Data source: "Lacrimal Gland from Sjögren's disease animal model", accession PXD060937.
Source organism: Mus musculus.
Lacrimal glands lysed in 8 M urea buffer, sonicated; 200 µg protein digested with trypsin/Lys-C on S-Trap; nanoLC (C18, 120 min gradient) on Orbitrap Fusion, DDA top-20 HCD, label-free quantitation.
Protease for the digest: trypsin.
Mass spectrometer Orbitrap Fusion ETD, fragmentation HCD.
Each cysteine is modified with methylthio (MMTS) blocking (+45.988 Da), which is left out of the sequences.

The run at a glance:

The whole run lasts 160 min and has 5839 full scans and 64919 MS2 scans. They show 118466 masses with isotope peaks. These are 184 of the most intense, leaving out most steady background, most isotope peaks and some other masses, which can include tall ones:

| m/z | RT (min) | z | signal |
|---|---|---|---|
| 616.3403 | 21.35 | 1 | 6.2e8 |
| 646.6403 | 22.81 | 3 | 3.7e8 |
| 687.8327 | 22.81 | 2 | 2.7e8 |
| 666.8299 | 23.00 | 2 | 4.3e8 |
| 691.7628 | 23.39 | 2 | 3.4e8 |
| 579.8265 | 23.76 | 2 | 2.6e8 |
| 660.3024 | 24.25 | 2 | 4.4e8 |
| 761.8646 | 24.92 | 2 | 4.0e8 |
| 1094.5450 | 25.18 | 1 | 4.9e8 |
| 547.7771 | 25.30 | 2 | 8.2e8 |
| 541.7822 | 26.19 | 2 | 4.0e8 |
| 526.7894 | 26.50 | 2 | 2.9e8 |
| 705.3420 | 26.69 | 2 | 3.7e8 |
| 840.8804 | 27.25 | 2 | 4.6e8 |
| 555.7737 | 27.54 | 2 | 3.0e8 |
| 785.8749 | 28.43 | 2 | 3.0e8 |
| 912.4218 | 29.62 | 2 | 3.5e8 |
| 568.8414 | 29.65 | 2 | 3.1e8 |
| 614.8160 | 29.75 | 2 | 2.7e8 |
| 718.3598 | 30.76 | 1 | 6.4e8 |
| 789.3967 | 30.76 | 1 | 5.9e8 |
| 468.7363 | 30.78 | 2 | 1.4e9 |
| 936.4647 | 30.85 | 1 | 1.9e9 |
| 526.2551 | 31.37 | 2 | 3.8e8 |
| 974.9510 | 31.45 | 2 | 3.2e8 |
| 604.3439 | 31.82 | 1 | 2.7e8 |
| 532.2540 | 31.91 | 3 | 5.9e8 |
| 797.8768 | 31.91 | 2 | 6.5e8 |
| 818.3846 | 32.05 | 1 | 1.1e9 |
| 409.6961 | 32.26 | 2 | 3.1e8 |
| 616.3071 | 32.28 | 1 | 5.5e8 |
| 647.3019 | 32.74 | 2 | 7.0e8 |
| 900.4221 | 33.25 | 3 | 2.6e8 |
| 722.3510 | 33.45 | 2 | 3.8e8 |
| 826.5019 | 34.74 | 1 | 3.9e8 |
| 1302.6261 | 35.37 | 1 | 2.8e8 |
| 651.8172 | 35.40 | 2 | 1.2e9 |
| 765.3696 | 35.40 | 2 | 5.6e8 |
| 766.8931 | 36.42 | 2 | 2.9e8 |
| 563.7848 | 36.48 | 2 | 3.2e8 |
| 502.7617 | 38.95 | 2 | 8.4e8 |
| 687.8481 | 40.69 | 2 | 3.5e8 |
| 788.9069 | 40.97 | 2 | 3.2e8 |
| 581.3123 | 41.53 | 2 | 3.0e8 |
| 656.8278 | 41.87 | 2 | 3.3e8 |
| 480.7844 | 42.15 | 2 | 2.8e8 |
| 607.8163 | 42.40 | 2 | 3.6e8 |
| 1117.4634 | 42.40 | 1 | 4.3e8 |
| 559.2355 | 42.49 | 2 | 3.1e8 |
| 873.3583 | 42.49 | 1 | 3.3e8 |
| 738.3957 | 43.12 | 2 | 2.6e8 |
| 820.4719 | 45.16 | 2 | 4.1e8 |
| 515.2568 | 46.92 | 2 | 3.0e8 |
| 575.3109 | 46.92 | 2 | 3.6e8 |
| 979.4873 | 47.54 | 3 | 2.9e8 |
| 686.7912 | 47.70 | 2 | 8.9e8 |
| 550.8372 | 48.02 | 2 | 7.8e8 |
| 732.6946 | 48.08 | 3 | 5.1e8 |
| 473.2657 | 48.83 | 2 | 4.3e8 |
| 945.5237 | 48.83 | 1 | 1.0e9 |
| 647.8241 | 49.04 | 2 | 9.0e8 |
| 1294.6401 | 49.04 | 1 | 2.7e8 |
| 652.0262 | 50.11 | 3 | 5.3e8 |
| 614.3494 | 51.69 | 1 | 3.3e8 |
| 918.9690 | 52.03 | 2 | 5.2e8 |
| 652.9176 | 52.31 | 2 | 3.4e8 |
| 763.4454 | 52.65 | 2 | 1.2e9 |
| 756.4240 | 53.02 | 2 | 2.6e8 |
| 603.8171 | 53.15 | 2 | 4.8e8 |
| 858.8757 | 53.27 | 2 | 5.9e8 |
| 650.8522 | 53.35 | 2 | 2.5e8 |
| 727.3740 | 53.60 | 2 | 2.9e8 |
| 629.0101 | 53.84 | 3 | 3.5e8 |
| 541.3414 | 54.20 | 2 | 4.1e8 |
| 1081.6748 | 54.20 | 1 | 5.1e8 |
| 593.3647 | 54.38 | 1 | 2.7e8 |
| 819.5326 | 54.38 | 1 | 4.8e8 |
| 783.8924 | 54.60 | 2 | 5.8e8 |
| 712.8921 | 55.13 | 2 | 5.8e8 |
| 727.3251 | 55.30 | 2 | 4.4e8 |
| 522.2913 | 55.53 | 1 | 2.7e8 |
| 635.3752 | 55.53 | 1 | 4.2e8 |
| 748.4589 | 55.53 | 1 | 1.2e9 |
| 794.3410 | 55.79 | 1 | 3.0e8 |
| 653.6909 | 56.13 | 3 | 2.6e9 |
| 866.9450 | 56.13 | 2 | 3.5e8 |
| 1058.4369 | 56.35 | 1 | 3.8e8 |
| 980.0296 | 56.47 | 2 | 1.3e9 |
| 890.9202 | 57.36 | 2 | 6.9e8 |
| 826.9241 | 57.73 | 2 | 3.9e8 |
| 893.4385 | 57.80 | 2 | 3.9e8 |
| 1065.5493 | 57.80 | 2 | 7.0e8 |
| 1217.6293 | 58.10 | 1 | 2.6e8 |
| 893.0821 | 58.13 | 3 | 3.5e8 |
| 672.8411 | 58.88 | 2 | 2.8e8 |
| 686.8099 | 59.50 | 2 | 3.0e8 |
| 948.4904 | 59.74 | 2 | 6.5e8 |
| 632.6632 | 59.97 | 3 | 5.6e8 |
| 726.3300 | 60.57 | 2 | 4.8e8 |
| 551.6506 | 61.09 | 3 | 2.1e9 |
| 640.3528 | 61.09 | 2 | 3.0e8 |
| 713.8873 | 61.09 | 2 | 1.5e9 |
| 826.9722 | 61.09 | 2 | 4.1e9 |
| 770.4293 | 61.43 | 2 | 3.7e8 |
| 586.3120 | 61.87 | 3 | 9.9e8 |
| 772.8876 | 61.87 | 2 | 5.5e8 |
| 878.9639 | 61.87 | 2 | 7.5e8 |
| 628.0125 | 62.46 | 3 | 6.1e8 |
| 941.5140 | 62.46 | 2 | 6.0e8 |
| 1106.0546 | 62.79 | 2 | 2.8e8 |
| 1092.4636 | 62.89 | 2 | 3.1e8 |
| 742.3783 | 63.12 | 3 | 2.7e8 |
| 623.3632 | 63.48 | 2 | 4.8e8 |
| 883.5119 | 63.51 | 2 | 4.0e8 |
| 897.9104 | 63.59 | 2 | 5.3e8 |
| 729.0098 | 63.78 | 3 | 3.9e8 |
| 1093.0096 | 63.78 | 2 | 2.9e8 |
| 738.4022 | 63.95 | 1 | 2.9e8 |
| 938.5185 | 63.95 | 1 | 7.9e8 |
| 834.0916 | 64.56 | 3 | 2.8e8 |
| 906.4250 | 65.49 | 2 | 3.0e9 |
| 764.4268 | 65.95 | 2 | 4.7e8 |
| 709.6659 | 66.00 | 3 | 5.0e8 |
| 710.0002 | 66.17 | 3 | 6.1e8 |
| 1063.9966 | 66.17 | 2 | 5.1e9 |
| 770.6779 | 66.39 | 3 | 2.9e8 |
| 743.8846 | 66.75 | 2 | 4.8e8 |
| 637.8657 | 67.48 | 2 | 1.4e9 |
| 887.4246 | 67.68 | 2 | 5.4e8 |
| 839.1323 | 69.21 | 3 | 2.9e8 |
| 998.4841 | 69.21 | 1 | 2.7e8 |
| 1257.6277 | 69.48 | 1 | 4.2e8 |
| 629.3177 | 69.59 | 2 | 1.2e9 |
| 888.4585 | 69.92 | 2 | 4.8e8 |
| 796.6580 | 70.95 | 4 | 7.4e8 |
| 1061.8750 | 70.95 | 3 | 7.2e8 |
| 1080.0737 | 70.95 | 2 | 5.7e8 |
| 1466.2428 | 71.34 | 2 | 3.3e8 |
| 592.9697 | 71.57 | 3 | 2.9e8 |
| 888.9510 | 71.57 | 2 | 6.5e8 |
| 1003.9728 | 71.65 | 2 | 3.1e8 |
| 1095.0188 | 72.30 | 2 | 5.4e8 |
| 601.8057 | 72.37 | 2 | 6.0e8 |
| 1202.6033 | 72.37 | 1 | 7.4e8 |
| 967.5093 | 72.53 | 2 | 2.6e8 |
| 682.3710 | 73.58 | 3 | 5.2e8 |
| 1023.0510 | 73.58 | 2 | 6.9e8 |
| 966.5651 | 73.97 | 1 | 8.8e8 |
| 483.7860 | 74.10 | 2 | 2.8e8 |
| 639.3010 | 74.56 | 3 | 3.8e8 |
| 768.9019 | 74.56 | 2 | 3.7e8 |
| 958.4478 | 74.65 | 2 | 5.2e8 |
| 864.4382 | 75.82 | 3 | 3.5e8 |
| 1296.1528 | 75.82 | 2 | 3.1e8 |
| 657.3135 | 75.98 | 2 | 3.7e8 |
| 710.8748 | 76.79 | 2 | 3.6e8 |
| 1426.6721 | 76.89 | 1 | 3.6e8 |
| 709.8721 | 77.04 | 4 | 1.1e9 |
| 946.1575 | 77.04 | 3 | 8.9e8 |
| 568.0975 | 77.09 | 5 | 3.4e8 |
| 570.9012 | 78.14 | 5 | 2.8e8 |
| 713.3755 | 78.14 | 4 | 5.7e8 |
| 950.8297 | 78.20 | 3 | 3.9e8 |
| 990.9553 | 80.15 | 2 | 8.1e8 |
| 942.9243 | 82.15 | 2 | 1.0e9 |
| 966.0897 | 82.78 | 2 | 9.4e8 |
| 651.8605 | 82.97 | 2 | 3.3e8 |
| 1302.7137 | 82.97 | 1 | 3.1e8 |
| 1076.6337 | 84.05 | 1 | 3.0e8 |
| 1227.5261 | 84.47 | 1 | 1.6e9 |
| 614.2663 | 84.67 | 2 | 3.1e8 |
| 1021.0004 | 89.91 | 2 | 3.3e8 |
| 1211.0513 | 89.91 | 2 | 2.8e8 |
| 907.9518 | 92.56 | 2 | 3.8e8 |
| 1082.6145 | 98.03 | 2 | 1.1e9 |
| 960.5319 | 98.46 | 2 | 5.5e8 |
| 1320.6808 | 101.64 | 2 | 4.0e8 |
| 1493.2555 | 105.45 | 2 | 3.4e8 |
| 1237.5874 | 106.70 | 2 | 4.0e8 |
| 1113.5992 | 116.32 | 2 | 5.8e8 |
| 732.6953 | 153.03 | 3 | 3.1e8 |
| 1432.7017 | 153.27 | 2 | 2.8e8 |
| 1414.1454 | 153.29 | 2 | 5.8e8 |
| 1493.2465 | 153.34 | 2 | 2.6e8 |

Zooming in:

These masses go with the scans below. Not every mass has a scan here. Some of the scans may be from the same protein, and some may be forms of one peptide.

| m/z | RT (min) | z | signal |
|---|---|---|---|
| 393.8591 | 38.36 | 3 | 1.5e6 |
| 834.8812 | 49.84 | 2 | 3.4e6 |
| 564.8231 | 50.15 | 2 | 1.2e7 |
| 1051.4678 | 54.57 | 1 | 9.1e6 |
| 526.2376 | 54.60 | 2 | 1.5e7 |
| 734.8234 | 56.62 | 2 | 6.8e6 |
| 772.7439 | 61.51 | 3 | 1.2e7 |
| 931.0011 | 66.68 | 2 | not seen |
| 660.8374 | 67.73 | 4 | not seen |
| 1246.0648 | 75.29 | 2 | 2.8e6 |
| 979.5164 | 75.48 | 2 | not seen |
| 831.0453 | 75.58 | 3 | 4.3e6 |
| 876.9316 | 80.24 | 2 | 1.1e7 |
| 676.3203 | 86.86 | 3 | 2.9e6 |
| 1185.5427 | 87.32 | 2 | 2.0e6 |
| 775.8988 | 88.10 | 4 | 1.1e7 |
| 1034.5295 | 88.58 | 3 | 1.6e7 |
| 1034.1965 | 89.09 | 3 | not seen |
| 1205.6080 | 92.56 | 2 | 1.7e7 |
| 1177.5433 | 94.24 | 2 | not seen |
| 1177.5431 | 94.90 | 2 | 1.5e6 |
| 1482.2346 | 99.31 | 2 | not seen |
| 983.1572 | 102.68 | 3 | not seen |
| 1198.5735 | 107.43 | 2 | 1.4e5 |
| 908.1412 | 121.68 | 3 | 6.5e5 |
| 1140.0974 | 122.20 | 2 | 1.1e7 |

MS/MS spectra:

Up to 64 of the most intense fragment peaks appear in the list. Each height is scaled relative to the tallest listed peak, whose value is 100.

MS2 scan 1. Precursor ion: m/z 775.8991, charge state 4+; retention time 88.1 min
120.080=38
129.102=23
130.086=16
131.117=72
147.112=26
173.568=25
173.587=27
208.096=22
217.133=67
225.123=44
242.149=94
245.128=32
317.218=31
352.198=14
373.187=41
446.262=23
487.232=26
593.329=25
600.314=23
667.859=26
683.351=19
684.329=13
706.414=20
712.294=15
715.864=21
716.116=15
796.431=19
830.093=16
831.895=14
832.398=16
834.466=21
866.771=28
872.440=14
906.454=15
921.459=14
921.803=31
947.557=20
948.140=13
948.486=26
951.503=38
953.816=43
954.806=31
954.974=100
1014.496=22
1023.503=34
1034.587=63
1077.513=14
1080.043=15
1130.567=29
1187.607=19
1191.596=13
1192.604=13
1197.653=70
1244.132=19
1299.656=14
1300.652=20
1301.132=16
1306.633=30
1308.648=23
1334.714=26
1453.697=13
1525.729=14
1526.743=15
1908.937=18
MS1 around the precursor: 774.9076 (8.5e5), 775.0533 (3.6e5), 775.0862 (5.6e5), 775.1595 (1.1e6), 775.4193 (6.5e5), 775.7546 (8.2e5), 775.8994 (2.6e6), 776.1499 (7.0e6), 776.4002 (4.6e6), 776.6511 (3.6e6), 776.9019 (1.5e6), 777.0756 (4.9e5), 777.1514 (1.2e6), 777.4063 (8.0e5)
Ranking:
1. IQPFQNLTLHPACSGLHYSLQLFEGLK 99%
Source protein: Branched-chain-amino-acid aminotransferase, mitochondrial (Bcat2, O35855)
Annotated peaks: 147.112 [y1] | 317.218 [y3] | 446.262 [y4] | 593.329 [y5] | 706.414 [y6] | 834.466 [y7] | 947.557 [y8] | 1034.587 [y9] | 1197.653 [y10] | 1334.714 [y11] | 667.859 [y11^2] | 796.431 [y14^2] | 906.454 [y16^2] | 1908.937 [y17] | 954.974 [y17^2] | 1023.503 [y18^2] | 1080.043 [y19^2] | 1130.567 [y20^2] | 1244.132 [y22^2] | 872.440 [y23^3] | 921.459 [y24^3] | 953.816 [y25^3] | 242.149 [b2] | 1077.513 [b19^2] | 129.102 [y1-H2O] | 130.086 [y1-NH3] | 1014.496 [y18-H2O^2] | 1299.656 [y23-NH3^2] | 225.123 [b2-NH3] | 217.133 [int. PF-CO] | 245.128 [int. PF] | 352.198 [int. TLH] | 373.187 [int. QPF] | 487.232 [int. PFQN] | 600.314 [int. PFQNL] | 120.080 [imm(F)]

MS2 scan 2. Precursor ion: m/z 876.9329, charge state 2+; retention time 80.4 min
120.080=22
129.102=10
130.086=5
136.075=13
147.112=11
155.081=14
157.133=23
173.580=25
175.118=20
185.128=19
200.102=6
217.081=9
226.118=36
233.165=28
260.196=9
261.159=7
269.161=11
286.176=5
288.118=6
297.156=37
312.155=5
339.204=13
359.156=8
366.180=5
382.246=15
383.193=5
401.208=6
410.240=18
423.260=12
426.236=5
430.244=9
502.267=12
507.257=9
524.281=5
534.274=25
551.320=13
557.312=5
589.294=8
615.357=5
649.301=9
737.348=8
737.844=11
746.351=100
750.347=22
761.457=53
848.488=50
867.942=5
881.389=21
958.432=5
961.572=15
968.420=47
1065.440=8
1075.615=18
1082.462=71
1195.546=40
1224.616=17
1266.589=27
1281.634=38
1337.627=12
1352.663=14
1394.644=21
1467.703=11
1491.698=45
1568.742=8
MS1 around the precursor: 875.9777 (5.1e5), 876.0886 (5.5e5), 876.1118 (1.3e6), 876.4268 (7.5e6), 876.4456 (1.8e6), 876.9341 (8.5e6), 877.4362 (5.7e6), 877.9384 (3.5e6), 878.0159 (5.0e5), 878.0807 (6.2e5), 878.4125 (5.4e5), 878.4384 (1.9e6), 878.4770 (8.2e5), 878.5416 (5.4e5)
Ranking:
1. ALTDAGCNLSPLQYIK 99%
Source protein: Sec1 family domain-containing protein 1 (Scfd1, Q8BRF7)
Annotated peaks: 147.112 [y1] | 260.196 [y2] | 423.260 [y3] | 551.320 [y4] | 761.457 [y6] | 848.488 [y7] | 961.572 [y8] | 1075.615 [y9] | 1224.616 [y10] | 1281.634 [y11] | 1352.663 [y12] | 1467.703 [y13] | 1568.742 [y14] | 185.128 [b2] | 286.176 [b3] | 401.208 [b4] | 129.102 [y1-H2O] | 130.086 [y1-NH3] | 383.193 [b4-H2O] | 157.133 [a2] | 867.942 [precursor-H2O^2] | 288.118 [int. TDA] | 339.204 [int. PLQ] | 426.236 [int. SPLQ] | 502.267 [int. PLQY] | 136.075 [imm(Y)]
Likely also present: FIPGAALNSMTDMLDR/2 at m/z 876.43, with 175.118 [y1] | 261.159 [b2] | 534.274 [y4] | 557.312 [b6] | 649.301 [y5] | 750.347 [y6] | 881.389 [y7] | 968.420 [y8] | 1082.462 [y9] | 1195.546 [y10] | 1266.589 [y11] | 1337.627 [y12] | 1394.644 [y13] | 1491.698 [y14]

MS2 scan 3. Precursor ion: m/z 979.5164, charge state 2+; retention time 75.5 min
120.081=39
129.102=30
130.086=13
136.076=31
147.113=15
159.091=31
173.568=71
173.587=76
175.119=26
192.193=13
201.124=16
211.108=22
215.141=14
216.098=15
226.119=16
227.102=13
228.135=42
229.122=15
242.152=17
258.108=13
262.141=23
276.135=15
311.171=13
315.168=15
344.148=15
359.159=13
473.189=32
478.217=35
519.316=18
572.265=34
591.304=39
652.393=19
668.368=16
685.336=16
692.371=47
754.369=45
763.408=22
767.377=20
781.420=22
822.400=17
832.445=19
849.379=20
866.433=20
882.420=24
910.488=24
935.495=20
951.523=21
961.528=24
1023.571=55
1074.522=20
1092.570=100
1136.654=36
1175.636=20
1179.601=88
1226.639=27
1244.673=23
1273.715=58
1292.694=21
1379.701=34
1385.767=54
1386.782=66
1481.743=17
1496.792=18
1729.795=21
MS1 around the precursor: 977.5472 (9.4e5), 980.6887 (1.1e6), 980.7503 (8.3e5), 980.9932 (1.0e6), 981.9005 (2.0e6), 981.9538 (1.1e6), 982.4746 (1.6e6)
Ranking:
1. DDLEVIHLIEEHQLVR 98%
Source protein: RNA-binding protein Ro60 (RO60, O08848)
Annotated peaks: 175.119 [y1] | 652.393 [y5] | 781.420 [y6] | 910.488 [y7] | 1023.571 [y8] | 1136.654 [y9] | 1273.715 [y10] | 1386.782 [y11] | 344.148 [b3] | 473.189 [b4] | 572.265 [b5] | 685.336 [b6] | 822.400 [b7] | 935.495 [b8] | 763.408 [y6-H2O]

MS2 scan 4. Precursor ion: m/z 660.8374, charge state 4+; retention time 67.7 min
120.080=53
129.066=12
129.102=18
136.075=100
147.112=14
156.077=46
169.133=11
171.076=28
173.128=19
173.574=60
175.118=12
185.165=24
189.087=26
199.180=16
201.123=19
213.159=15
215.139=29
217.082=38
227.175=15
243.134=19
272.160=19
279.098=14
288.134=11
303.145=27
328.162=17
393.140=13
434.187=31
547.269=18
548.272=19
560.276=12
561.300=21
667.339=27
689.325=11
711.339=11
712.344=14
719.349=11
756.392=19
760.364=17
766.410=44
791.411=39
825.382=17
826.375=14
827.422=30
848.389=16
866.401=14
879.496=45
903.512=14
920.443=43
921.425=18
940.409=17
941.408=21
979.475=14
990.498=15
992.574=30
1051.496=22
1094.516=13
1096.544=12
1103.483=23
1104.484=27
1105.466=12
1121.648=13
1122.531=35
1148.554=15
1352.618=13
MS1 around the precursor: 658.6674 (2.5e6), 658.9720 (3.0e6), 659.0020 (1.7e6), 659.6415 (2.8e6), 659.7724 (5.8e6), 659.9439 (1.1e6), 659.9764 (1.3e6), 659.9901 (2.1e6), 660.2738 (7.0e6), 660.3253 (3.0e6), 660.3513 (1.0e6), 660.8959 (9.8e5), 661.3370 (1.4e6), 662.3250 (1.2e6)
Ranking:
1. IELNDGHSIPVLGFGTYATEEHLK 90%
Source protein: Aldo-keto reductase family 1 member C18 (Akr1c18, Q8K023)
Annotated peaks: 147.112 [y1] | 756.392 [y6] | 827.422 [y7] | 990.498 [y8] | 1148.554 [y10] | 243.134 [b2] | 866.401 [b8] | 979.475 [b9] | 1122.531 [b21^2] | 129.102 [y1-H2O] | 848.389 [b8-H2O] | 766.410 [b15-H2O^2] | 215.139 [a2] | 120.080 [imm(F)] | 136.075 [imm(Y)]
Likely also present: GAAGALLVYDITR/2 at m/z 660.37, with 129.066 [b2] | 175.118 [y1] | 328.162 [b5] | 667.339 [y5] | 879.496 [y7] | 992.574 [y8]

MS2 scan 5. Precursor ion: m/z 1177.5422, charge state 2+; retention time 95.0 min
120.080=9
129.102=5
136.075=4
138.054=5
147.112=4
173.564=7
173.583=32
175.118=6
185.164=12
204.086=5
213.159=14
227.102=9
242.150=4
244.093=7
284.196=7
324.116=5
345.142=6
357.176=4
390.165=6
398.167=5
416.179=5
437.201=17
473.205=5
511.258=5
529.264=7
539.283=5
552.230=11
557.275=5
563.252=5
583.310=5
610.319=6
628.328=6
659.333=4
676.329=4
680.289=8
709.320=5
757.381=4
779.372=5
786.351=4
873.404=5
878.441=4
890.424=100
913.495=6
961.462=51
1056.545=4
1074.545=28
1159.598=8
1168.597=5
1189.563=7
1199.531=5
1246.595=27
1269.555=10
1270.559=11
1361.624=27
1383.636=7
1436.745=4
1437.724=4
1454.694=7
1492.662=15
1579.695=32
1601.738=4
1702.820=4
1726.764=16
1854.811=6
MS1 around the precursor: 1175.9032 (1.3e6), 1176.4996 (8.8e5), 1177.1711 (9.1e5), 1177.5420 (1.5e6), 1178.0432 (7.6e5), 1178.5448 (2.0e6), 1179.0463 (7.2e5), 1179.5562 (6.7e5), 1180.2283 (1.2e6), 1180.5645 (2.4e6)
Ranking:
1. LVATDGAFSMDGDIAPLQDICR 99%
Source protein: 2-amino-3-ketobutyrate coenzyme A ligase, mitochondrial (Gcat, O88986)
Annotated peaks: 175.118 [y1] | 324.116 [y2] | 437.201 [y3] | 552.230 [y4] | 680.289 [y5] | 890.424 [y7] | 961.462 [y8] | 1074.545 [y9] | 1189.563 [y10] | 1246.595 [y11] | 1361.624 [y12] | 1492.662 [y13] | 1579.695 [y14] | 1726.764 [y15] | 1854.811 [y17] | 213.159 [b2] | 284.196 [b3] | 628.328 [b7] | 873.404 [y7-NH3] | 539.283 [b6-H2O] | 610.319 [b7-H2O] | 185.164 [a2] | 242.150 [int. LQ] | 244.093 [int. QD] | 345.142 [int. ATDG] | 357.176 [int. LQD] | 120.080 [imm(F)]

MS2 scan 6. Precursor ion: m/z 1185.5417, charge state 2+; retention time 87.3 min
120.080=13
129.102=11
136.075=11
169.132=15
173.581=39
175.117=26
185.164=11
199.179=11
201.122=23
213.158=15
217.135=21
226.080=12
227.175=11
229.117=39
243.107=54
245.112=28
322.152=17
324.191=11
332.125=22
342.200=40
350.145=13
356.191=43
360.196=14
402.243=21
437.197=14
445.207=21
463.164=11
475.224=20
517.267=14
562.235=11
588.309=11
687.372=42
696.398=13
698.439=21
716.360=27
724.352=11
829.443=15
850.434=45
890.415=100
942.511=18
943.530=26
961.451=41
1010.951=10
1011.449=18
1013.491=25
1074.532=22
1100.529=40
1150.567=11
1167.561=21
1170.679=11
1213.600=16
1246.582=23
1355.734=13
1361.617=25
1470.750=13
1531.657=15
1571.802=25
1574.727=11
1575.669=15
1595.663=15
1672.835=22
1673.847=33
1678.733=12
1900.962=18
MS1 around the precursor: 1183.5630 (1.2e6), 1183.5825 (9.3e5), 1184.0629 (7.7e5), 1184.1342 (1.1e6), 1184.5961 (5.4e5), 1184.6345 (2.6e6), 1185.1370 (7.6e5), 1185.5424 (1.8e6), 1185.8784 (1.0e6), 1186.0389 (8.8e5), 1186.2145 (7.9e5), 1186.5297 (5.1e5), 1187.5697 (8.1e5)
Relative to scan 5, this peptide measures about 16.00 Da heavier. The peaks in common include that scan's b2, y1, y3, y7, y8, y9, y11 and y12. Moved by the same mass: that scan's y14 to 1595.663.
Ranking:
1. LVATDGAFSM(ox)DGDIAPLQDICR 90%
Source protein: 2-amino-3-ketobutyrate coenzyme A ligase, mitochondrial (Gcat, O88986)
Annotated peaks: 175.117 [y1] | 437.197 [y3] | 890.415 [y7] | 961.451 [y8] | 1074.532 [y9] | 1246.582 [y11] | 1361.617 [y12] | 1595.663 [y14] | 213.158 [b2] | 1678.733 [y15-CH4SO] | 185.164 [a2] | 120.080 [imm(F)]
Likely also present: NQILNLTTDNANILLQIDNAR/2 at m/z 1184.13, with 243.107 [b2] | 356.191 [b3] | 360.196 [y3] | 475.224 [y4] | 588.309 [y5] | 696.398 [b6] | 716.360 [y6] | 829.443 [y7]

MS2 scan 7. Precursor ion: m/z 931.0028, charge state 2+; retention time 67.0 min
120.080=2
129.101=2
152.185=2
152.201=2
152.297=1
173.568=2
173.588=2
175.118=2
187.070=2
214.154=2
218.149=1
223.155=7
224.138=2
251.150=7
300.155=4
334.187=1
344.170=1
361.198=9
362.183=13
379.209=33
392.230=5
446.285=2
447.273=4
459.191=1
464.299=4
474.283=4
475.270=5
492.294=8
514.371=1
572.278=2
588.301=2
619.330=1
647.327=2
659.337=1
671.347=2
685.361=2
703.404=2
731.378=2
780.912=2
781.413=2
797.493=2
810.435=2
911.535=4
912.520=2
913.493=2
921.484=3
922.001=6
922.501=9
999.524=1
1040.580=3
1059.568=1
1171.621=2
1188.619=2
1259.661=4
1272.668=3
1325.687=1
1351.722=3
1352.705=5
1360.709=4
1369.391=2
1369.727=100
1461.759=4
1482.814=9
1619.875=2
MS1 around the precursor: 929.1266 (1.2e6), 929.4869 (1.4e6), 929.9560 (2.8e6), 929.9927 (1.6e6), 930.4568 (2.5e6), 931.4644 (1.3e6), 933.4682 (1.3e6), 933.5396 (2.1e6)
Ranking:
1. QLHIPTMENGPELILR 99%
Source protein: Branched-chain-amino-acid aminotransferase, mitochondrial (Bcat2, O35855)
Annotated peaks: 175.118 [y1] | 514.371 [y4] | 797.493 [y7] | 911.535 [y8] | 1040.580 [y9] | 1171.621 [y10] | 1272.668 [y11] | 1369.727 [y12] | 685.361 [y12^2] | 1482.814 [y13] | 1619.875 [y14] | 810.435 [y14^2] | 379.209 [b3] | 492.294 [b4] | 447.273 [y8-H2O^2] | 1351.722 [y12-H2O] | 1352.705 [y12-NH3] | 224.138 [b2-H2O] | 361.198 [b3-H2O] | 362.183 [b3-NH3] | 474.283 [b4-H2O] | 475.270 [b4-NH3] | 214.154 [a2] | 464.299 [a4] | 922.001 [precursor-H2O^2] | 922.501 [precursor-NH3^2] | 223.155 [int. LH-CO] | 251.150 [int. LH] | 459.191 [int. PTME]

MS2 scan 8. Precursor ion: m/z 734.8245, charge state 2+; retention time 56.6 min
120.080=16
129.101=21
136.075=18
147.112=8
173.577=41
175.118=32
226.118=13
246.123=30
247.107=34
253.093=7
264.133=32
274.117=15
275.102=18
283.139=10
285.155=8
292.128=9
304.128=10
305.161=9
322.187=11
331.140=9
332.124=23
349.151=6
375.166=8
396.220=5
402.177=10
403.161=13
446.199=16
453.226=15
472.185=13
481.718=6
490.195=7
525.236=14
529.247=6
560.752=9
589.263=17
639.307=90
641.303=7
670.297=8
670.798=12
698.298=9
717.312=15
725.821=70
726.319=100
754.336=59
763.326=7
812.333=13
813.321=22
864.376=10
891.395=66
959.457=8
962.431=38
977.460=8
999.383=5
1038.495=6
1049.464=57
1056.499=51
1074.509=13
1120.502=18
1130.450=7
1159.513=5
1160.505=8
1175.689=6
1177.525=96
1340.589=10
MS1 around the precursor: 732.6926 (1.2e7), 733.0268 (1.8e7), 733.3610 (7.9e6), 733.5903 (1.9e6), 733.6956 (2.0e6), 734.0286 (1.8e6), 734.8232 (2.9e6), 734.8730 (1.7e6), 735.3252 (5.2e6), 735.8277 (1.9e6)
Ranking:
1. QYGASAHDWMFR 99%
Source protein: Branched-chain-amino-acid aminotransferase, mitochondrial (Bcat2, O35855)
Annotated peaks: 175.118 [y1] | 322.187 [y2] | 453.226 [y3] | 639.307 [y4] | 754.336 [y5] | 891.395 [y6] | 446.199 [y6^2] | 962.431 [y7] | 481.718 [y7^2] | 1049.464 [y8] | 525.236 [y8^2] | 1120.502 [y9] | 560.752 [y9^2] | 1177.525 [y10] | 589.263 [y10^2] | 1340.589 [y11] | 670.798 [y11^2] | 292.128 [b2] | 349.151 [b3] | 305.161 [y2-NH3] | 1159.513 [y10-H2O] | 1160.505 [y10-NH3] | 274.117 [b2-H2O] | 275.102 [b2-NH3] | 331.140 [b3-H2O] | 332.124 [b3-NH3] | 402.177 [b4-H2O] | 403.161 [b4-NH3] | 490.195 [b5-NH3] | 698.298 [b7-NH3] | 812.333 [b8-H2O] | 813.321 [b8-NH3] | 1130.450 [b10-NH3] | 264.133 [a2] | 725.821 [precursor-H2O^2] | 726.319 [precursor-NH3^2] | 253.093 [int. HD] | 120.080 [imm(F)] | 136.075 [imm(Y)]

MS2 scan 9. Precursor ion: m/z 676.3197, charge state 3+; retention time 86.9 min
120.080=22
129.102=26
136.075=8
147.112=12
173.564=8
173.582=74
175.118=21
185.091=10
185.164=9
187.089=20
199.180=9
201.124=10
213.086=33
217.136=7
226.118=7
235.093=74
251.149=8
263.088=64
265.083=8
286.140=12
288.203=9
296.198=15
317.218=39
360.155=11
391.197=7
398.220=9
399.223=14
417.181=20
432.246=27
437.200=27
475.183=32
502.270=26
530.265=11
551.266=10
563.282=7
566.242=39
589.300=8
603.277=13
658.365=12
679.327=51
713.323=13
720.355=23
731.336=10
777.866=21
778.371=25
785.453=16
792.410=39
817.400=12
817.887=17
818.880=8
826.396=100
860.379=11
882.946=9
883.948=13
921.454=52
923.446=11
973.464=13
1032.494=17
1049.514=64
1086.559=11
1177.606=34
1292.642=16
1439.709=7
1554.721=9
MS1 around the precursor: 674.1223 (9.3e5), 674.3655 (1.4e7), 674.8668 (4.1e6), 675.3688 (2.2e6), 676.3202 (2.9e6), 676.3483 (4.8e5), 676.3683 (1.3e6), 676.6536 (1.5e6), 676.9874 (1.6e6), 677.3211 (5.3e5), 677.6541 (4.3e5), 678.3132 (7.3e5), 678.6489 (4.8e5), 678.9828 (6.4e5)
Ranking:
1. LCLPDFDKQELLECIR 99%
Source protein: Branched-chain-amino-acid aminotransferase, mitochondrial (Bcat2, O35855)
Annotated peaks: 175.118 [y1] | 288.203 [y2] | 437.200 [y3] | 566.242 [y4] | 679.327 [y5] | 792.410 [y6] | 921.454 [y7] | 1049.514 [y8] | 1177.606 [y9] | 589.300 [y9^2] | 1292.642 [y10] | 1439.709 [y11] | 720.355 [y11^2] | 1554.721 [y12] | 777.866 [y12^2] | 826.396 [y13^2] | 551.266 [y13^3] | 263.088 [b2] | 1032.494 [y8-NH3] | 817.887 [y13-NH3^2] | 235.093 [a2] | 185.091 [int. PD-CO] | 213.086 [int. PD] | 360.155 [int. PDF] | 391.197 [int. FDK] | 475.183 [int. PDFD] | 603.277 [int. PDFDK] | 731.336 [int. PDFDKQ] | 120.080 [imm(F)] | 778.371 [y12^2 13C]

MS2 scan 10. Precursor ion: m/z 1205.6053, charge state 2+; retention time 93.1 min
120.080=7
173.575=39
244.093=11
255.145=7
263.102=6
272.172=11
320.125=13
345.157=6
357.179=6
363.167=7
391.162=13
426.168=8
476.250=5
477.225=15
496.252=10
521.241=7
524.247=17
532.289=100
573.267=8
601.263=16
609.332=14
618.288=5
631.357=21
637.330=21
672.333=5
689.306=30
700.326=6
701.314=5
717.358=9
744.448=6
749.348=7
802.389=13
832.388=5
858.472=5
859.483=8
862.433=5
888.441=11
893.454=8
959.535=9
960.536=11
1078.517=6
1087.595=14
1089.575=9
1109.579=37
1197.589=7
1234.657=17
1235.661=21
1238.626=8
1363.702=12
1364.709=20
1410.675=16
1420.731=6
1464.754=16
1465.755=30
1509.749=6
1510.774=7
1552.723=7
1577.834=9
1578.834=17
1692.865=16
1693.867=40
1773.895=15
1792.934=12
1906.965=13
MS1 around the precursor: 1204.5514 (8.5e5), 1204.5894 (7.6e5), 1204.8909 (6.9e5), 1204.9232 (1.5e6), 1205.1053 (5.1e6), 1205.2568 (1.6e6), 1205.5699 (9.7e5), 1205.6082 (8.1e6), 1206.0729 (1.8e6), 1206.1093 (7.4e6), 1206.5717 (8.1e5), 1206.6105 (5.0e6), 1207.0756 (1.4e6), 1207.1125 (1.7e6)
Ranking:
1. FDGALNVDLTEFQTNLVPYPR via the M+1 peak 90%
Source protein: Tubulin alpha-1C chain (Tuba1c, P68373) (or a close relative)
Annotated peaks: 272.172 [y2] | 532.289 [y4] | 631.357 [y5] | 744.448 [y6] | 959.535 [y8] | 1087.595 [y9] | 1234.657 [y10] | 1363.702 [y11] | 1464.754 [y12] | 1577.834 [y13] | 1692.865 [y14] | 263.102 [b2] | 320.125 [b3] | 391.162 [b4] | 618.288 [b6] | 717.358 [b7] | 832.388 [b8] | 255.145 [y2-NH3] | 601.263 [b6-NH3] | 700.326 [b7-NH3] | 363.167 [a4] | 244.093 [int. DGA] | 357.179 [int. DGAL] | 120.080 [imm(F)] | 960.536 [y8 13C] | 1235.661 [y10 13C] | 1364.709 [y11 13C] | 1465.755 [y12 13C] | 1578.834 [y13 13C] | 1693.867 [y14 13C]

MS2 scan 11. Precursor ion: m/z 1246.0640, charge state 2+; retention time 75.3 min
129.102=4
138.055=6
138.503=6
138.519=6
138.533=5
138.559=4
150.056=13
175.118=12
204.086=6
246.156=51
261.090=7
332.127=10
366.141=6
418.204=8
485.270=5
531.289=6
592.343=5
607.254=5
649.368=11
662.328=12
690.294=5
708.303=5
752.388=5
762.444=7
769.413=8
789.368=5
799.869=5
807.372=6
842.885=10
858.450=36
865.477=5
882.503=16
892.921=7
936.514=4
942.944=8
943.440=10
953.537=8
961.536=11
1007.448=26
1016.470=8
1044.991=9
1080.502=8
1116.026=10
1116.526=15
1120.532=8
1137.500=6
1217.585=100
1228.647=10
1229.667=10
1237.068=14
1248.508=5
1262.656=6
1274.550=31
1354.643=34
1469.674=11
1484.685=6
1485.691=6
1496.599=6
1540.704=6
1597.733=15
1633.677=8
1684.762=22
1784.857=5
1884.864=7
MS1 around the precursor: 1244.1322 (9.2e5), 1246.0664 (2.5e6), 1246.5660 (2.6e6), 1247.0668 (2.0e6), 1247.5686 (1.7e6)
Ranking:
1. MEAAGFTVSGADHPICPVMLGDAR 99%
Source protein: 2-amino-3-ketobutyrate coenzyme A ligase, mitochondrial (Gcat, O88986)
Annotated peaks: 175.118 [y1] | 246.156 [y2] | 418.204 [y4] | 531.289 [y5] | 662.328 [y6] | 858.450 [y8] | 1007.448 [y9] | 1120.532 [y10] | 1217.585 [y11] | 1354.643 [y12] | 1469.674 [y13] | 1540.704 [y14] | 1597.733 [y15] | 1684.762 [y16] | 842.885 [y16^2] | 1884.864 [y18] | 942.944 [y18^2] | 1016.470 [y19^2] | 1044.991 [y20^2] | 1080.502 [y21^2] | 1116.026 [y22^2] | 261.090 [b2] | 332.127 [b3] | 607.254 [b6] | 708.303 [b7] | 807.372 [b8] | 1137.500 [b12] | 1274.550 [b13] | 1484.685 [b15] | 1633.677 [b16] | 690.294 [b7-H2O] | 789.368 [b8-H2O] | 1237.068 [precursor-H2O^2] | 943.440 [y18^2 13C] | 1116.526 [y22^2 13C] | 1485.691 [b15 13C]

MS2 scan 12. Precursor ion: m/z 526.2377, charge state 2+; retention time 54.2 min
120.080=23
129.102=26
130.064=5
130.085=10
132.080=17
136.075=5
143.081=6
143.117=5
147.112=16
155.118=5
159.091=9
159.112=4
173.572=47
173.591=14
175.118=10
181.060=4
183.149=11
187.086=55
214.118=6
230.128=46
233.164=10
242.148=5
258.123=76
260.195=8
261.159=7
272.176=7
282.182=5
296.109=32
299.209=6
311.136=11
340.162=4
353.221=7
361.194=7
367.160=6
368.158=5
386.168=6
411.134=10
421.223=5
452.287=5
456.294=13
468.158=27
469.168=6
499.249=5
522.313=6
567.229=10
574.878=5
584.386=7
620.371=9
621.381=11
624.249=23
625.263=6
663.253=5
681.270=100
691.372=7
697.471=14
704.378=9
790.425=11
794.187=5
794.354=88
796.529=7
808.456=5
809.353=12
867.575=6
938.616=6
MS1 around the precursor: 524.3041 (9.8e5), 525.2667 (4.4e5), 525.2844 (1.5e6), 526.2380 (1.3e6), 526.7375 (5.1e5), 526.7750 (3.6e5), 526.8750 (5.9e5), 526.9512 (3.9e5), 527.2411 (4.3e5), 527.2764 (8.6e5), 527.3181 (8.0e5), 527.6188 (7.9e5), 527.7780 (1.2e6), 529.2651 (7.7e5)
Ranking:
1. AWIGGVGDCK 99%
Source protein: Branched-chain-amino-acid aminotransferase, mitochondrial (Bcat2, O35855)
Annotated peaks: 147.112 [y1] | 296.109 [y2] | 411.134 [y3] | 468.158 [y4] | 567.229 [y5] | 624.249 [y6] | 681.270 [y7] | 794.354 [y8] | 258.123 [b2] | 129.102 [y1-H2O] | 130.085 [y1-NH3] | 663.253 [y7-H2O] | 230.128 [a2] | 214.118 [int. GGV] | 159.091 [imm(W)]

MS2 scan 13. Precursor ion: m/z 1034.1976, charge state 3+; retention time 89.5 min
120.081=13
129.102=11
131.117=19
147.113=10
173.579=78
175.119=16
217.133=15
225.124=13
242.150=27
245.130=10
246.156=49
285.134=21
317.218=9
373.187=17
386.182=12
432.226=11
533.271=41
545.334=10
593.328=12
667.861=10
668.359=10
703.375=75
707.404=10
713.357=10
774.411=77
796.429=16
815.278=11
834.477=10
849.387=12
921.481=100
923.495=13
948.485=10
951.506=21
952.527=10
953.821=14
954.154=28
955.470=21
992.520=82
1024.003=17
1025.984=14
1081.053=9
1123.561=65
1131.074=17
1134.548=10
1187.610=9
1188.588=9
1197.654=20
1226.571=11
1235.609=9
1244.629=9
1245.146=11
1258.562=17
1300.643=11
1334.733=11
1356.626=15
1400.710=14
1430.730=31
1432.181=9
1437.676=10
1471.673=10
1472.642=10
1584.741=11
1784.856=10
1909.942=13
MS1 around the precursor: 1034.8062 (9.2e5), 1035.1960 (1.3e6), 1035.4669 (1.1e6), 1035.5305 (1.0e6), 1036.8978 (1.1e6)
The same neutral mass as scan 1, in a different charge state. The peaks in common include scan 1's y3, y5, y7, y10, y11, y11^2, y14^2 and y25^3.
Ranking:
1. IQPFQNLTLHPACSGLHYSLQLFEGLK 90%
Source protein: Branched-chain-amino-acid aminotransferase, mitochondrial (Bcat2, O35855)
Annotated peaks: 147.113 [y1] | 317.218 [y3] | 593.328 [y5] | 834.477 [y7] | 1197.654 [y10] | 1334.733 [y11] | 667.861 [y11^2] | 796.429 [y14^2] | 953.821 [y25^3] | 242.150 [b2] | 129.102 [y1-H2O] | 1235.609 [y22-NH3^2] | 225.124 [b2-NH3] | 120.081 [imm(F)] | 668.359 [y11^2 13C] | 954.154 [y25^3 13C]

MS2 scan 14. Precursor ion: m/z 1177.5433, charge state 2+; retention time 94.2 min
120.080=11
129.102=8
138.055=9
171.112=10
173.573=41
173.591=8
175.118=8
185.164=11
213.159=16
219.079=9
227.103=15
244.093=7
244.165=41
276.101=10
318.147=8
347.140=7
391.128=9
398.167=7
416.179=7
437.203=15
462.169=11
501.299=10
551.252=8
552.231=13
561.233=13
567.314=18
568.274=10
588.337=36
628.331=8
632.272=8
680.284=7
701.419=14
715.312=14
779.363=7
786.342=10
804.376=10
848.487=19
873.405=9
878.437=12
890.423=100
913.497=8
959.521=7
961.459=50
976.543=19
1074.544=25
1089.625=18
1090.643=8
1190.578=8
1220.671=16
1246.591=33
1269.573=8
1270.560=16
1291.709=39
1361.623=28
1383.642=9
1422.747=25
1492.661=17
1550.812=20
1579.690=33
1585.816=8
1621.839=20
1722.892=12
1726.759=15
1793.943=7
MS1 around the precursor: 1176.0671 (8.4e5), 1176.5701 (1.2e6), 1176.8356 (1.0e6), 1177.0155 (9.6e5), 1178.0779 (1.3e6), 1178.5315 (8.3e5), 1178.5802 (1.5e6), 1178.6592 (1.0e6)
Same precursor as scan 5. Shared peaks include scan 5's y7, y8, y9, y11, y12, y13, y14 and y15.
Ranking:
1. LVATDGAFSMDGDIAPLQDICR 99%
Source protein: 2-amino-3-ketobutyrate coenzyme A ligase, mitochondrial (Gcat, O88986)
Annotated peaks: 175.118 [y1] | 437.203 [y3] | 552.231 [y4] | 680.284 [y5] | 890.423 [y7] | 961.459 [y8] | 1074.544 [y9] | 1246.591 [y11] | 1361.623 [y12] | 1492.661 [y13] | 1579.690 [y14] | 1726.759 [y15] | 213.159 [b2] | 628.331 [b7] | 185.164 [a2] | 244.093 [int. DGA] | 391.128 [int. SMDG] | 567.314 [int. PLQDI] | 120.080 [imm(F)]
Likely also present: VAM(ox)QDATAQMAMLQFISSGLPK/2 at m/z 1177.58, with 171.112 [b2] | 244.165 [y2] | 318.147 [b3] | 501.299 [y5] | 561.233 [b5] | 588.337 [y6] | 632.272 [b6] | 701.419 [y7] | 848.487 [y8] | 976.543 [y9] | 1089.625 [y10] | 1220.671 [y11] | 1291.709 [y12] | 1422.747 [y13] | 1550.812 [y14] | 1621.839 [y15] | 1722.892 [y16]

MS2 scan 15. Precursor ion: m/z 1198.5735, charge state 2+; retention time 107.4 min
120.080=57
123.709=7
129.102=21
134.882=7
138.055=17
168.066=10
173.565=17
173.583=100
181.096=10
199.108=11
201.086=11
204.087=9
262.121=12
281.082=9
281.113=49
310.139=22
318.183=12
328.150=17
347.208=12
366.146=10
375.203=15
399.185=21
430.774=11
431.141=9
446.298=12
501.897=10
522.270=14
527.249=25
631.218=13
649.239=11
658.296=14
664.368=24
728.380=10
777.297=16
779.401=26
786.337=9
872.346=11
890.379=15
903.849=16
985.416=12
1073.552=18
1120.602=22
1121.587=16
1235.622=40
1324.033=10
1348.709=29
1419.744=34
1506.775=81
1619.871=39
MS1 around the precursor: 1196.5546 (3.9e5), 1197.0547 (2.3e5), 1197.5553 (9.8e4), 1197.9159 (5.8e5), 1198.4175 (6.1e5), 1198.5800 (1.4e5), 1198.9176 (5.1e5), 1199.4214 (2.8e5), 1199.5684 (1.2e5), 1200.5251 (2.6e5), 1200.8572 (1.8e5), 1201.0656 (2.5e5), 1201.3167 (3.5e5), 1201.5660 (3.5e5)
Ranking:
1. CTPTEAQLSAIDDLIDSMSLVK 99%
Source protein: X-ray repair cross-complementing protein 5 (Xrcc5, P27641)
Annotated peaks: 446.298 [y4] | 664.368 [y6] | 779.401 [y7] | 1120.602 [y10] | 1235.622 [y11] | 1348.709 [y12] | 1419.744 [y13] | 1506.775 [y14] | 1619.871 [y15] | 1073.552 [y20^2] | 649.239 [b6] | 777.297 [b7] | 890.379 [b8] | 129.102 [y1-H2O] | 431.141 [b4-H2O] | 631.218 [b6-H2O] | 310.139 [int. PTE-H2O] | 328.150 [int. PTE] | 527.249 [int. PTEAQ]

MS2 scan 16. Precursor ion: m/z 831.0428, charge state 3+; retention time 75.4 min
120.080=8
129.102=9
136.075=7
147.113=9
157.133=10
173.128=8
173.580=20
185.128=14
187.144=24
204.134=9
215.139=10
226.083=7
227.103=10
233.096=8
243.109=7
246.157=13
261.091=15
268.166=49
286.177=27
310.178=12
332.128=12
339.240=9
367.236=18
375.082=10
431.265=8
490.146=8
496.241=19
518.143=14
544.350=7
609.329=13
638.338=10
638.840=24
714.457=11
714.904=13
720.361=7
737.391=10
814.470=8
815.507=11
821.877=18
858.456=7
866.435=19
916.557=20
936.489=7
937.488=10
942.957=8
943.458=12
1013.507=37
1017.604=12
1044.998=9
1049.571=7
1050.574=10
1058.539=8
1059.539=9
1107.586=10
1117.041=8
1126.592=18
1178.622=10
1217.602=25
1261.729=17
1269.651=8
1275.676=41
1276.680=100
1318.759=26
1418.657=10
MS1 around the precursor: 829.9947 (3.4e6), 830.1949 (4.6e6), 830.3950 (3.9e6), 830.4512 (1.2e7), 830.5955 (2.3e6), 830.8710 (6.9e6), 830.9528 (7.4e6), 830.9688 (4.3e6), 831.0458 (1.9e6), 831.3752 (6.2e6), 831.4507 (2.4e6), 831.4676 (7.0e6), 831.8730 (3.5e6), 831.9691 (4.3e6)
The same neutral mass as scan 11, in a different charge state and at about the same time. Shared peaks include that scan's b2, b3, y2, y8, y11, y18^2 and y20^2.
Ranking:
1. MEAAGFTVSGADHPICPVMLGDAR 90%
Source protein: 2-amino-3-ketobutyrate coenzyme A ligase, mitochondrial (Gcat, O88986)
Annotated peaks: 246.157 [y2] | 858.456 [y8] | 1217.602 [y11] | 942.957 [y18^2] | 1044.998 [y20^2] | 261.091 [b2] | 332.128 [b3] | 233.096 [a2] | 120.080 [imm(F)] | 943.458 [y18^2 13C]
Likely also present: TLQGPFTTTGLLNLGK/2 at m/z 830.97, with 147.113 [y1] | 204.134 [y2] | 215.139 [b2] | 431.265 [y4] | 544.350 [y5] | 714.457 [y7] | 815.507 [y8] | 916.557 [y9] | 1017.604 [y10] | 1261.729 [y12]

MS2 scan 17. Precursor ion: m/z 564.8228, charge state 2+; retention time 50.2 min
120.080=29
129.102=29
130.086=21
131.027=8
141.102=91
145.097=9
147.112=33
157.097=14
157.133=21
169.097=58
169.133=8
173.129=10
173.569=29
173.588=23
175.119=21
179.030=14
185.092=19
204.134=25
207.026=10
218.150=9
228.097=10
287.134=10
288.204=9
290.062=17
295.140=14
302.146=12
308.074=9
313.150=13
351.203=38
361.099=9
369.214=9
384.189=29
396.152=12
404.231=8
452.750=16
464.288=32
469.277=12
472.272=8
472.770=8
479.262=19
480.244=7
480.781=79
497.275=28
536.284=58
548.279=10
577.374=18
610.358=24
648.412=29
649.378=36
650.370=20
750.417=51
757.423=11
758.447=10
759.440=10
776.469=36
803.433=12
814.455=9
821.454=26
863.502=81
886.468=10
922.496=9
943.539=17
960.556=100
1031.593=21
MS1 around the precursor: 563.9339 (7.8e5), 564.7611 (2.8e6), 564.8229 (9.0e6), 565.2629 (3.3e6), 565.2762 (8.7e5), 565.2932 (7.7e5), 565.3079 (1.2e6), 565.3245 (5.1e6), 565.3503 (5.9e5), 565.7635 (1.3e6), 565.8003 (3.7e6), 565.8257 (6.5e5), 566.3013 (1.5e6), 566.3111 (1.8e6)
Ranking:
1. PAPSQALLFGK 99%
Source protein: Branched-chain-amino-acid aminotransferase, mitochondrial (Bcat2, O35855)
Annotated peaks: 147.112 [y1] | 204.134 [y2] | 351.203 [y3] | 464.288 [y4] | 577.374 [y5] | 648.412 [y6] | 776.469 [y7] | 863.502 [y8] | 960.556 [y9] | 480.781 [y9^2] | 1031.593 [y10] | 169.097 [b2] | 129.102 [y1-H2O] | 130.086 [y1-NH3] | 759.440 [y7-NH3] | 943.539 [y9-NH3] | 472.272 [y9-NH3^2] | 141.102 [a2] | 157.097 [int. PS-CO] | 185.092 [int. PS] | 287.134 [int. SQA] | 295.140 [int. PSQ-H2O] | 313.150 [int. PSQ] | 384.189 [int. APSQ] | 497.275 [int. PSQAL] | 610.358 [int. PSQALL] | 120.080 [imm(F)] | 472.770 [y9-NH3^2 13C]

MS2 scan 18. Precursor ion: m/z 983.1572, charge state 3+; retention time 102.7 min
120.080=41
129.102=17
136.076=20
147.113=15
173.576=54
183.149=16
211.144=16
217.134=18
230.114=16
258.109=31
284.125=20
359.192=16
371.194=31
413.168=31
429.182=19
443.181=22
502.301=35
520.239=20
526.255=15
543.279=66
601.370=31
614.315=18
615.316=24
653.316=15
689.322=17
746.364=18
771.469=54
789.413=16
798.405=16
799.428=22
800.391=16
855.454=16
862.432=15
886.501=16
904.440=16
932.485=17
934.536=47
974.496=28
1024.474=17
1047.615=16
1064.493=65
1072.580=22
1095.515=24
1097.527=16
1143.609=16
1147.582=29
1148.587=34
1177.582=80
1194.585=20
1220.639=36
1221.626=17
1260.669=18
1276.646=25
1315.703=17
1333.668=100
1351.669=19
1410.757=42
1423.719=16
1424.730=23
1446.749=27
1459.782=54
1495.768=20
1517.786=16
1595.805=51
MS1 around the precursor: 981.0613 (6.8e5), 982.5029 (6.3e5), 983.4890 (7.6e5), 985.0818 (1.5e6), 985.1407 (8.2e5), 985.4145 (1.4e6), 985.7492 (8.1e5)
Ranking:
1. MDVTIEPSEEPLFPADELYGIVGANLK 90%
Source protein: Methylcrotonoyl-CoA carboxylase beta chain, mitochondrial (Mccc2, Q3ULD5)
Annotated peaks: 147.113 [y1] | 502.301 [y5] | 601.370 [y6] | 771.469 [y8] | 934.536 [y9] | 1047.615 [y10] | 1459.782 [y14] | 1194.585 [y22^2] | 689.322 [b6] | 129.102 [y1-H2O] | 429.182 [b4-H2O] | 284.125 [int. PAD] | 413.168 [int. PADE] | 526.255 [int. PADEL] | 653.316 [int. PSEEPL] | 120.080 [imm(F)] | 136.076 [imm(Y)]

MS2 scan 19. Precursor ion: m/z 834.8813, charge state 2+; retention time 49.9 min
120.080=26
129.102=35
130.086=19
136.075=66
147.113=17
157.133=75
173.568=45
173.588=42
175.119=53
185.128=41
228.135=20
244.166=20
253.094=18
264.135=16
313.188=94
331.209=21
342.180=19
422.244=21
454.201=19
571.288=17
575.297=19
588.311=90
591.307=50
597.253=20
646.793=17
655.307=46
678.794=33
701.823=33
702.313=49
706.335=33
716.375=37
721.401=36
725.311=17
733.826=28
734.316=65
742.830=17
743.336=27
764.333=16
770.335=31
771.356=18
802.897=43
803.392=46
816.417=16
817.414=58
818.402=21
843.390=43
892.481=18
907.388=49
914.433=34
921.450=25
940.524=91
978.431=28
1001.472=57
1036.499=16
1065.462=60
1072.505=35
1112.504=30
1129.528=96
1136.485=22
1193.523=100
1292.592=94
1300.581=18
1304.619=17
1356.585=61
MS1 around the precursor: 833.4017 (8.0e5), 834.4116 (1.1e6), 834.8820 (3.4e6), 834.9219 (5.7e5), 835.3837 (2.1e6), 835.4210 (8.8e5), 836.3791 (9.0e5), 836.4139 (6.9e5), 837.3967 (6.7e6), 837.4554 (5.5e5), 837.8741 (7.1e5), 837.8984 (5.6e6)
Ranking:
1. AIQYGASAHDWM(ox)FR 99%
Source protein: Branched-chain-amino-acid aminotransferase, mitochondrial (Bcat2, O35855)
Annotated peaks: 175.119 [y1] | 655.307 [y4] | 770.335 [y5] | 907.388 [y6] | 978.431 [y7] | 1065.462 [y8] | 1136.485 [y9] | 1193.523 [y10] | 597.253 [y10^2] | 1356.585 [y11] | 678.794 [y11^2] | 742.830 [y12^2] | 185.128 [b2] | 313.188 [b3] | 591.307 [y4-CH4SO] | 706.335 [y5-CH4SO] | 843.390 [y6-CH4SO] | 914.433 [y7-CH4SO] | 1072.505 [y9-CH4SO] | 1129.528 [y10-CH4SO] | 1292.592 [y11-CH4SO] | 646.793 [y11-CH4SO^2] | 733.826 [y12-H2O^2] | 734.316 [y12-NH3^2] | 157.133 [a2] | 120.080 [imm(F)] | 136.075 [imm(Y)] | 743.336 [y12^2 13C]

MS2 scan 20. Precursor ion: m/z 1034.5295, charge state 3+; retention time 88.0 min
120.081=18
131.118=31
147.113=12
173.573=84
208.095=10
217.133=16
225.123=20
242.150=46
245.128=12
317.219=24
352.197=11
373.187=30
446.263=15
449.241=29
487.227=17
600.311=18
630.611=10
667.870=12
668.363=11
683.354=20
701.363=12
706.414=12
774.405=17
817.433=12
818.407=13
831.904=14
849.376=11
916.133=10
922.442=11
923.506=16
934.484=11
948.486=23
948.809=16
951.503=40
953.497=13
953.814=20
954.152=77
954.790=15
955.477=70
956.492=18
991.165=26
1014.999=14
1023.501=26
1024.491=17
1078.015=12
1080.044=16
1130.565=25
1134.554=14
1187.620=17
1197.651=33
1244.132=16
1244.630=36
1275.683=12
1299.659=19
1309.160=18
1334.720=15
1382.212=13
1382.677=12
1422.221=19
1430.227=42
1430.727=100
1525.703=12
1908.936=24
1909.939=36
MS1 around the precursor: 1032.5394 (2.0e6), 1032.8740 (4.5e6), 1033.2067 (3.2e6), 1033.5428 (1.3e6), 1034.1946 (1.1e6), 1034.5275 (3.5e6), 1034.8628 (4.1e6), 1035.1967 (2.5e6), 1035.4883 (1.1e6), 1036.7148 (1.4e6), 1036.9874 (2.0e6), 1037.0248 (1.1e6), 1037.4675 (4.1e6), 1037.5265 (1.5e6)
Ranking:
1. IQPFQNLTLHPACSGLHYSLQLFEGLK via the M+1 peak 80%
2. IQPFQN(deam)LTLHPACSGLHYSLQLFEGLK 5%
3. none of these 15%
Deamidation and a 13C precursor both add about 1 Da.
Source protein: Branched-chain-amino-acid aminotransferase, mitochondrial (Bcat2, O35855)
Annotated peaks (top candidate): 147.113 [y1] | 317.219 [y3] | 446.263 [y4] | 706.414 [y6] | 1197.651 [y10] | 1334.720 [y11] | 1908.936 [y17] | 1023.501 [y18^2] | 1080.044 [y19^2] | 1130.565 [y20^2] | 1244.132 [y22^2] | 1430.227 [y25^2] | 953.814 [y25^3] | 242.150 [b2] | 1014.999 [y18-NH3^2] | 1299.659 [y23-NH3^2] | 225.123 [b2-NH3] | 352.197 [int. TLH] | 373.187 [int. QPF] | 487.227 [int. PFQN] | 600.311 [int. PFQNL] | 701.363 [int. PFQNLT] | 120.081 [imm(F)] | 954.152 [y25^3 13C] | 1244.630 [y22^2 13C] | 1430.727 [y25^2 13C] | 1909.939 [y17 13C]

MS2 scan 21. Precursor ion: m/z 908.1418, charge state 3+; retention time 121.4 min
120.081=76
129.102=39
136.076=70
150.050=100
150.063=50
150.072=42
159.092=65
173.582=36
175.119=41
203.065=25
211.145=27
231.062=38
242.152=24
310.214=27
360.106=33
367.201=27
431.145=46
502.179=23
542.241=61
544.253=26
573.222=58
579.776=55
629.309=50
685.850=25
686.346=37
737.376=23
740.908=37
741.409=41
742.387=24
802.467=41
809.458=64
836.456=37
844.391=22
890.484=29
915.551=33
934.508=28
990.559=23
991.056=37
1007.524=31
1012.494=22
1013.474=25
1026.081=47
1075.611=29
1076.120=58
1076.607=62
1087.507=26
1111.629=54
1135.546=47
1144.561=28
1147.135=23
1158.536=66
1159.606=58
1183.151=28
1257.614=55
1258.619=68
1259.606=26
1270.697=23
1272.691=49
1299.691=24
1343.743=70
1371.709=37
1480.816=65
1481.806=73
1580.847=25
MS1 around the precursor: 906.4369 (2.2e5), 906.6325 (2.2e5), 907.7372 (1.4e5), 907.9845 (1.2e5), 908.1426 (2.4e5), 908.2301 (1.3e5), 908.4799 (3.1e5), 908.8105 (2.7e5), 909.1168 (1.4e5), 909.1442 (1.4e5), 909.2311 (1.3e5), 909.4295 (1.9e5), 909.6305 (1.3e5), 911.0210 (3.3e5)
Ranking:
1. DDEAAAVALSSLVHALDELNMVAIVR 99%
Source protein: X-ray repair cross-complementing protein 5 (Xrcc5, P27641)
Annotated peaks: 175.119 [y1] | 802.467 [y7] | 915.551 [y8] | 1159.606 [y10] | 1272.691 [y11] | 1343.743 [y12] | 1480.816 [y13] | 740.908 [y13^2] | 890.484 [y16^2] | 990.559 [y18^2] | 1026.081 [y19^2] | 1075.611 [y20^2] | 231.062 [b2] | 360.106 [b3] | 431.145 [b4] | 502.179 [b5] | 573.222 [b6] | 203.065 [a2] | 242.152 [int. AAV] | 741.409 [y13^2 13C] | 991.056 [y18^2 13C] | 1076.120 [y20^2 13C]

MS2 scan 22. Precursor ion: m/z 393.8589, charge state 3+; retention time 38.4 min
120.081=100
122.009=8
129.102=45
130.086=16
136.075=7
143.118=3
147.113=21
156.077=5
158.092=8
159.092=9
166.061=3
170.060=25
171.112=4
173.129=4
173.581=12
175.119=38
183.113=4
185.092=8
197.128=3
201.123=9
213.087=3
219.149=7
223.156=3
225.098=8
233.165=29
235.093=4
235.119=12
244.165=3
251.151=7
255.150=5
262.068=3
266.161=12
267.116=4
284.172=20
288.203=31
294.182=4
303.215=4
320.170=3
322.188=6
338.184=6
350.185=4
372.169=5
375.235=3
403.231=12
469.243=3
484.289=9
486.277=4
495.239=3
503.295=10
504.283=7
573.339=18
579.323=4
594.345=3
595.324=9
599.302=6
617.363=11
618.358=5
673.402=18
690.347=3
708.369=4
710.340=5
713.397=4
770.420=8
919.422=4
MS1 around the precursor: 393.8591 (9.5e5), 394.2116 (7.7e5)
Ranking:
1. FICGTQSIHK 99%
Source protein: 2-amino-3-ketobutyrate coenzyme A ligase, mitochondrial (Gcat, O88986)
Annotated peaks: 147.113 [y1] | 284.172 [y2] | 484.289 [y4] | 713.397 [y6] | 770.420 [y7] | 919.422 [y8] | 129.102 [y1-H2O] | 130.086 [y1-NH3] | 266.161 [y2-H2O] | 594.345 [y5-H2O] | 595.324 [y5-NH3] | 233.165 [a2] | 320.170 [int. SIH-H2O] | 338.184 [int. SIH] | 120.081 [imm(F)]

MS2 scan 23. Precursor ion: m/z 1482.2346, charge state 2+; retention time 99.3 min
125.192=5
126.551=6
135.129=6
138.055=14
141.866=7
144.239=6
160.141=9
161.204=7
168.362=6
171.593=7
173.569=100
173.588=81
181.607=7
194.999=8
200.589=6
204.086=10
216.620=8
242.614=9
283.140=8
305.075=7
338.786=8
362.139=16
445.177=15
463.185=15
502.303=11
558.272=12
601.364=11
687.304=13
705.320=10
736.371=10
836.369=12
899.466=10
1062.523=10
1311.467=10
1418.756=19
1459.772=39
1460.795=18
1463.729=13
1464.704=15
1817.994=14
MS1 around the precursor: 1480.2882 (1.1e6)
Compared with scan 18, the neutral mass is about 16.00 Da heavier. Shared peaks include that scan's y5, y6 and y14. Shifted by that mass: that scan's b6 to 705.320.
Ranking:
1. M(ox)DVTIEPSEEPLFPADELYGIVGANLK 60%
2. none of these 40%
Source protein: Methylcrotonoyl-CoA carboxylase beta chain, mitochondrial (Mccc2, Q3ULD5), if the peptide is right
Annotated peaks: 502.303 [y5] | 601.364 [y6] | 1459.772 [y14] | 362.139 [b3] | 463.185 [b4] | 705.320 [b6] | 445.177 [b4-H2O] | 687.304 [b6-H2O]

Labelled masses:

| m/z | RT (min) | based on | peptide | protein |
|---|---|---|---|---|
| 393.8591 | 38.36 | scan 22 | FICGTQSIHK | Gcat |
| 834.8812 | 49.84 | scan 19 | AIQYGASAHDWM(ox)FR | Bcat2 |
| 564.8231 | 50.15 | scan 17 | PAPSQALLFGK | Bcat2 |
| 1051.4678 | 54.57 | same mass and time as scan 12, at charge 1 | AWIGGVGDCK | Bcat2 |
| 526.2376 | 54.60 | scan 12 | AWIGGVGDCK | Bcat2 |
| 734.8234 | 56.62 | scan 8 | QYGASAHDWMFR | Bcat2 |
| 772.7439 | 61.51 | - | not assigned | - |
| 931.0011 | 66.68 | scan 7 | QLHIPTMENGPELILR | Bcat2 |
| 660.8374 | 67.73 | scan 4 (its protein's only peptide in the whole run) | IELNDGHSIPVLGFGTYATEEHLK | Akr1c18 (rests on one peptide) |
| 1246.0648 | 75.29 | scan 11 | MEAAGFTVSGADHPICPVMLGDAR | Gcat |
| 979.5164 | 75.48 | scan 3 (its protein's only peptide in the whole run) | DDLEVIHLIEEHQLVR | RO60 (rests on one peptide) |
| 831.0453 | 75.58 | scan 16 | MEAAGFTVSGADHPICPVMLGDAR | Gcat |
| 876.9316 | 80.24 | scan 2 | ALTDAGCNLSPLQYIK | Scfd1 |
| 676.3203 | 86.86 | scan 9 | LCLPDFDKQELLECIR | Bcat2 |
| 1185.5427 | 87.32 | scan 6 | LVATDGAFSM(ox)DGDIAPLQDICR | Gcat |
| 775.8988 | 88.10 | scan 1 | IQPFQNLTLHPACSGLHYSLQLFEGLK | Bcat2 |
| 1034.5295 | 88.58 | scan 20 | IQPFQNLTLHPACSGLHYSLQLFEGLK via the M+1 peak (uncertain) | Bcat2 |
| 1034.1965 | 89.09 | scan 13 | IQPFQNLTLHPACSGLHYSLQLFEGLK | Bcat2 |
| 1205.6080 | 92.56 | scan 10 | FDGALNVDLTEFQTNLVPYPR via the M+1 peak | Tuba1c (or a close relative) |
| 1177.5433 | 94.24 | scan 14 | LVATDGAFSMDGDIAPLQDICR | Gcat |
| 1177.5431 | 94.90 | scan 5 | LVATDGAFSMDGDIAPLQDICR | Gcat |
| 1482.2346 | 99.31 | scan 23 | M(ox)DVTIEPSEEPLFPADELYGIVGANLK (uncertain) | Mccc2, if the peptide is right |
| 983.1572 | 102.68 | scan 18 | MDVTIEPSEEPLFPADELYGIVGANLK | Mccc2 |
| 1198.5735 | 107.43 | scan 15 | CTPTEAQLSAIDDLIDSMSLVK | Xrcc5 |
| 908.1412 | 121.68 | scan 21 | DDEAAAVALSSLVHALDELNMVAIVR | Xrcc5 |
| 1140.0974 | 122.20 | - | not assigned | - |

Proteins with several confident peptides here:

- Scans 1, 7, 8, 9, 12, 13, 17, 19 and 20: 7 peptides of Branched-chain-amino-acid aminotransferase, mitochondrial (Bcat2, O35855). These scans cover residues 49-59, 81-107, 135-150, 221-230, 357-372 and 379-392 of its 393 residues.
- Scans 5, 6, 11, 14, 16 and 22: 3 peptides of 2-amino-3-ketobutyrate coenzyme A ligase, mitochondrial (Gcat, O88986). These scans cover residues 101-110, 195-216 and 331-354 of its 416 residues.
- Scans 15 and 21: 2 peptides of X-ray repair cross-complementing protein 5 (Xrcc5, P27641). These scans cover residues 369-394 and 444-465 of its 732 residues.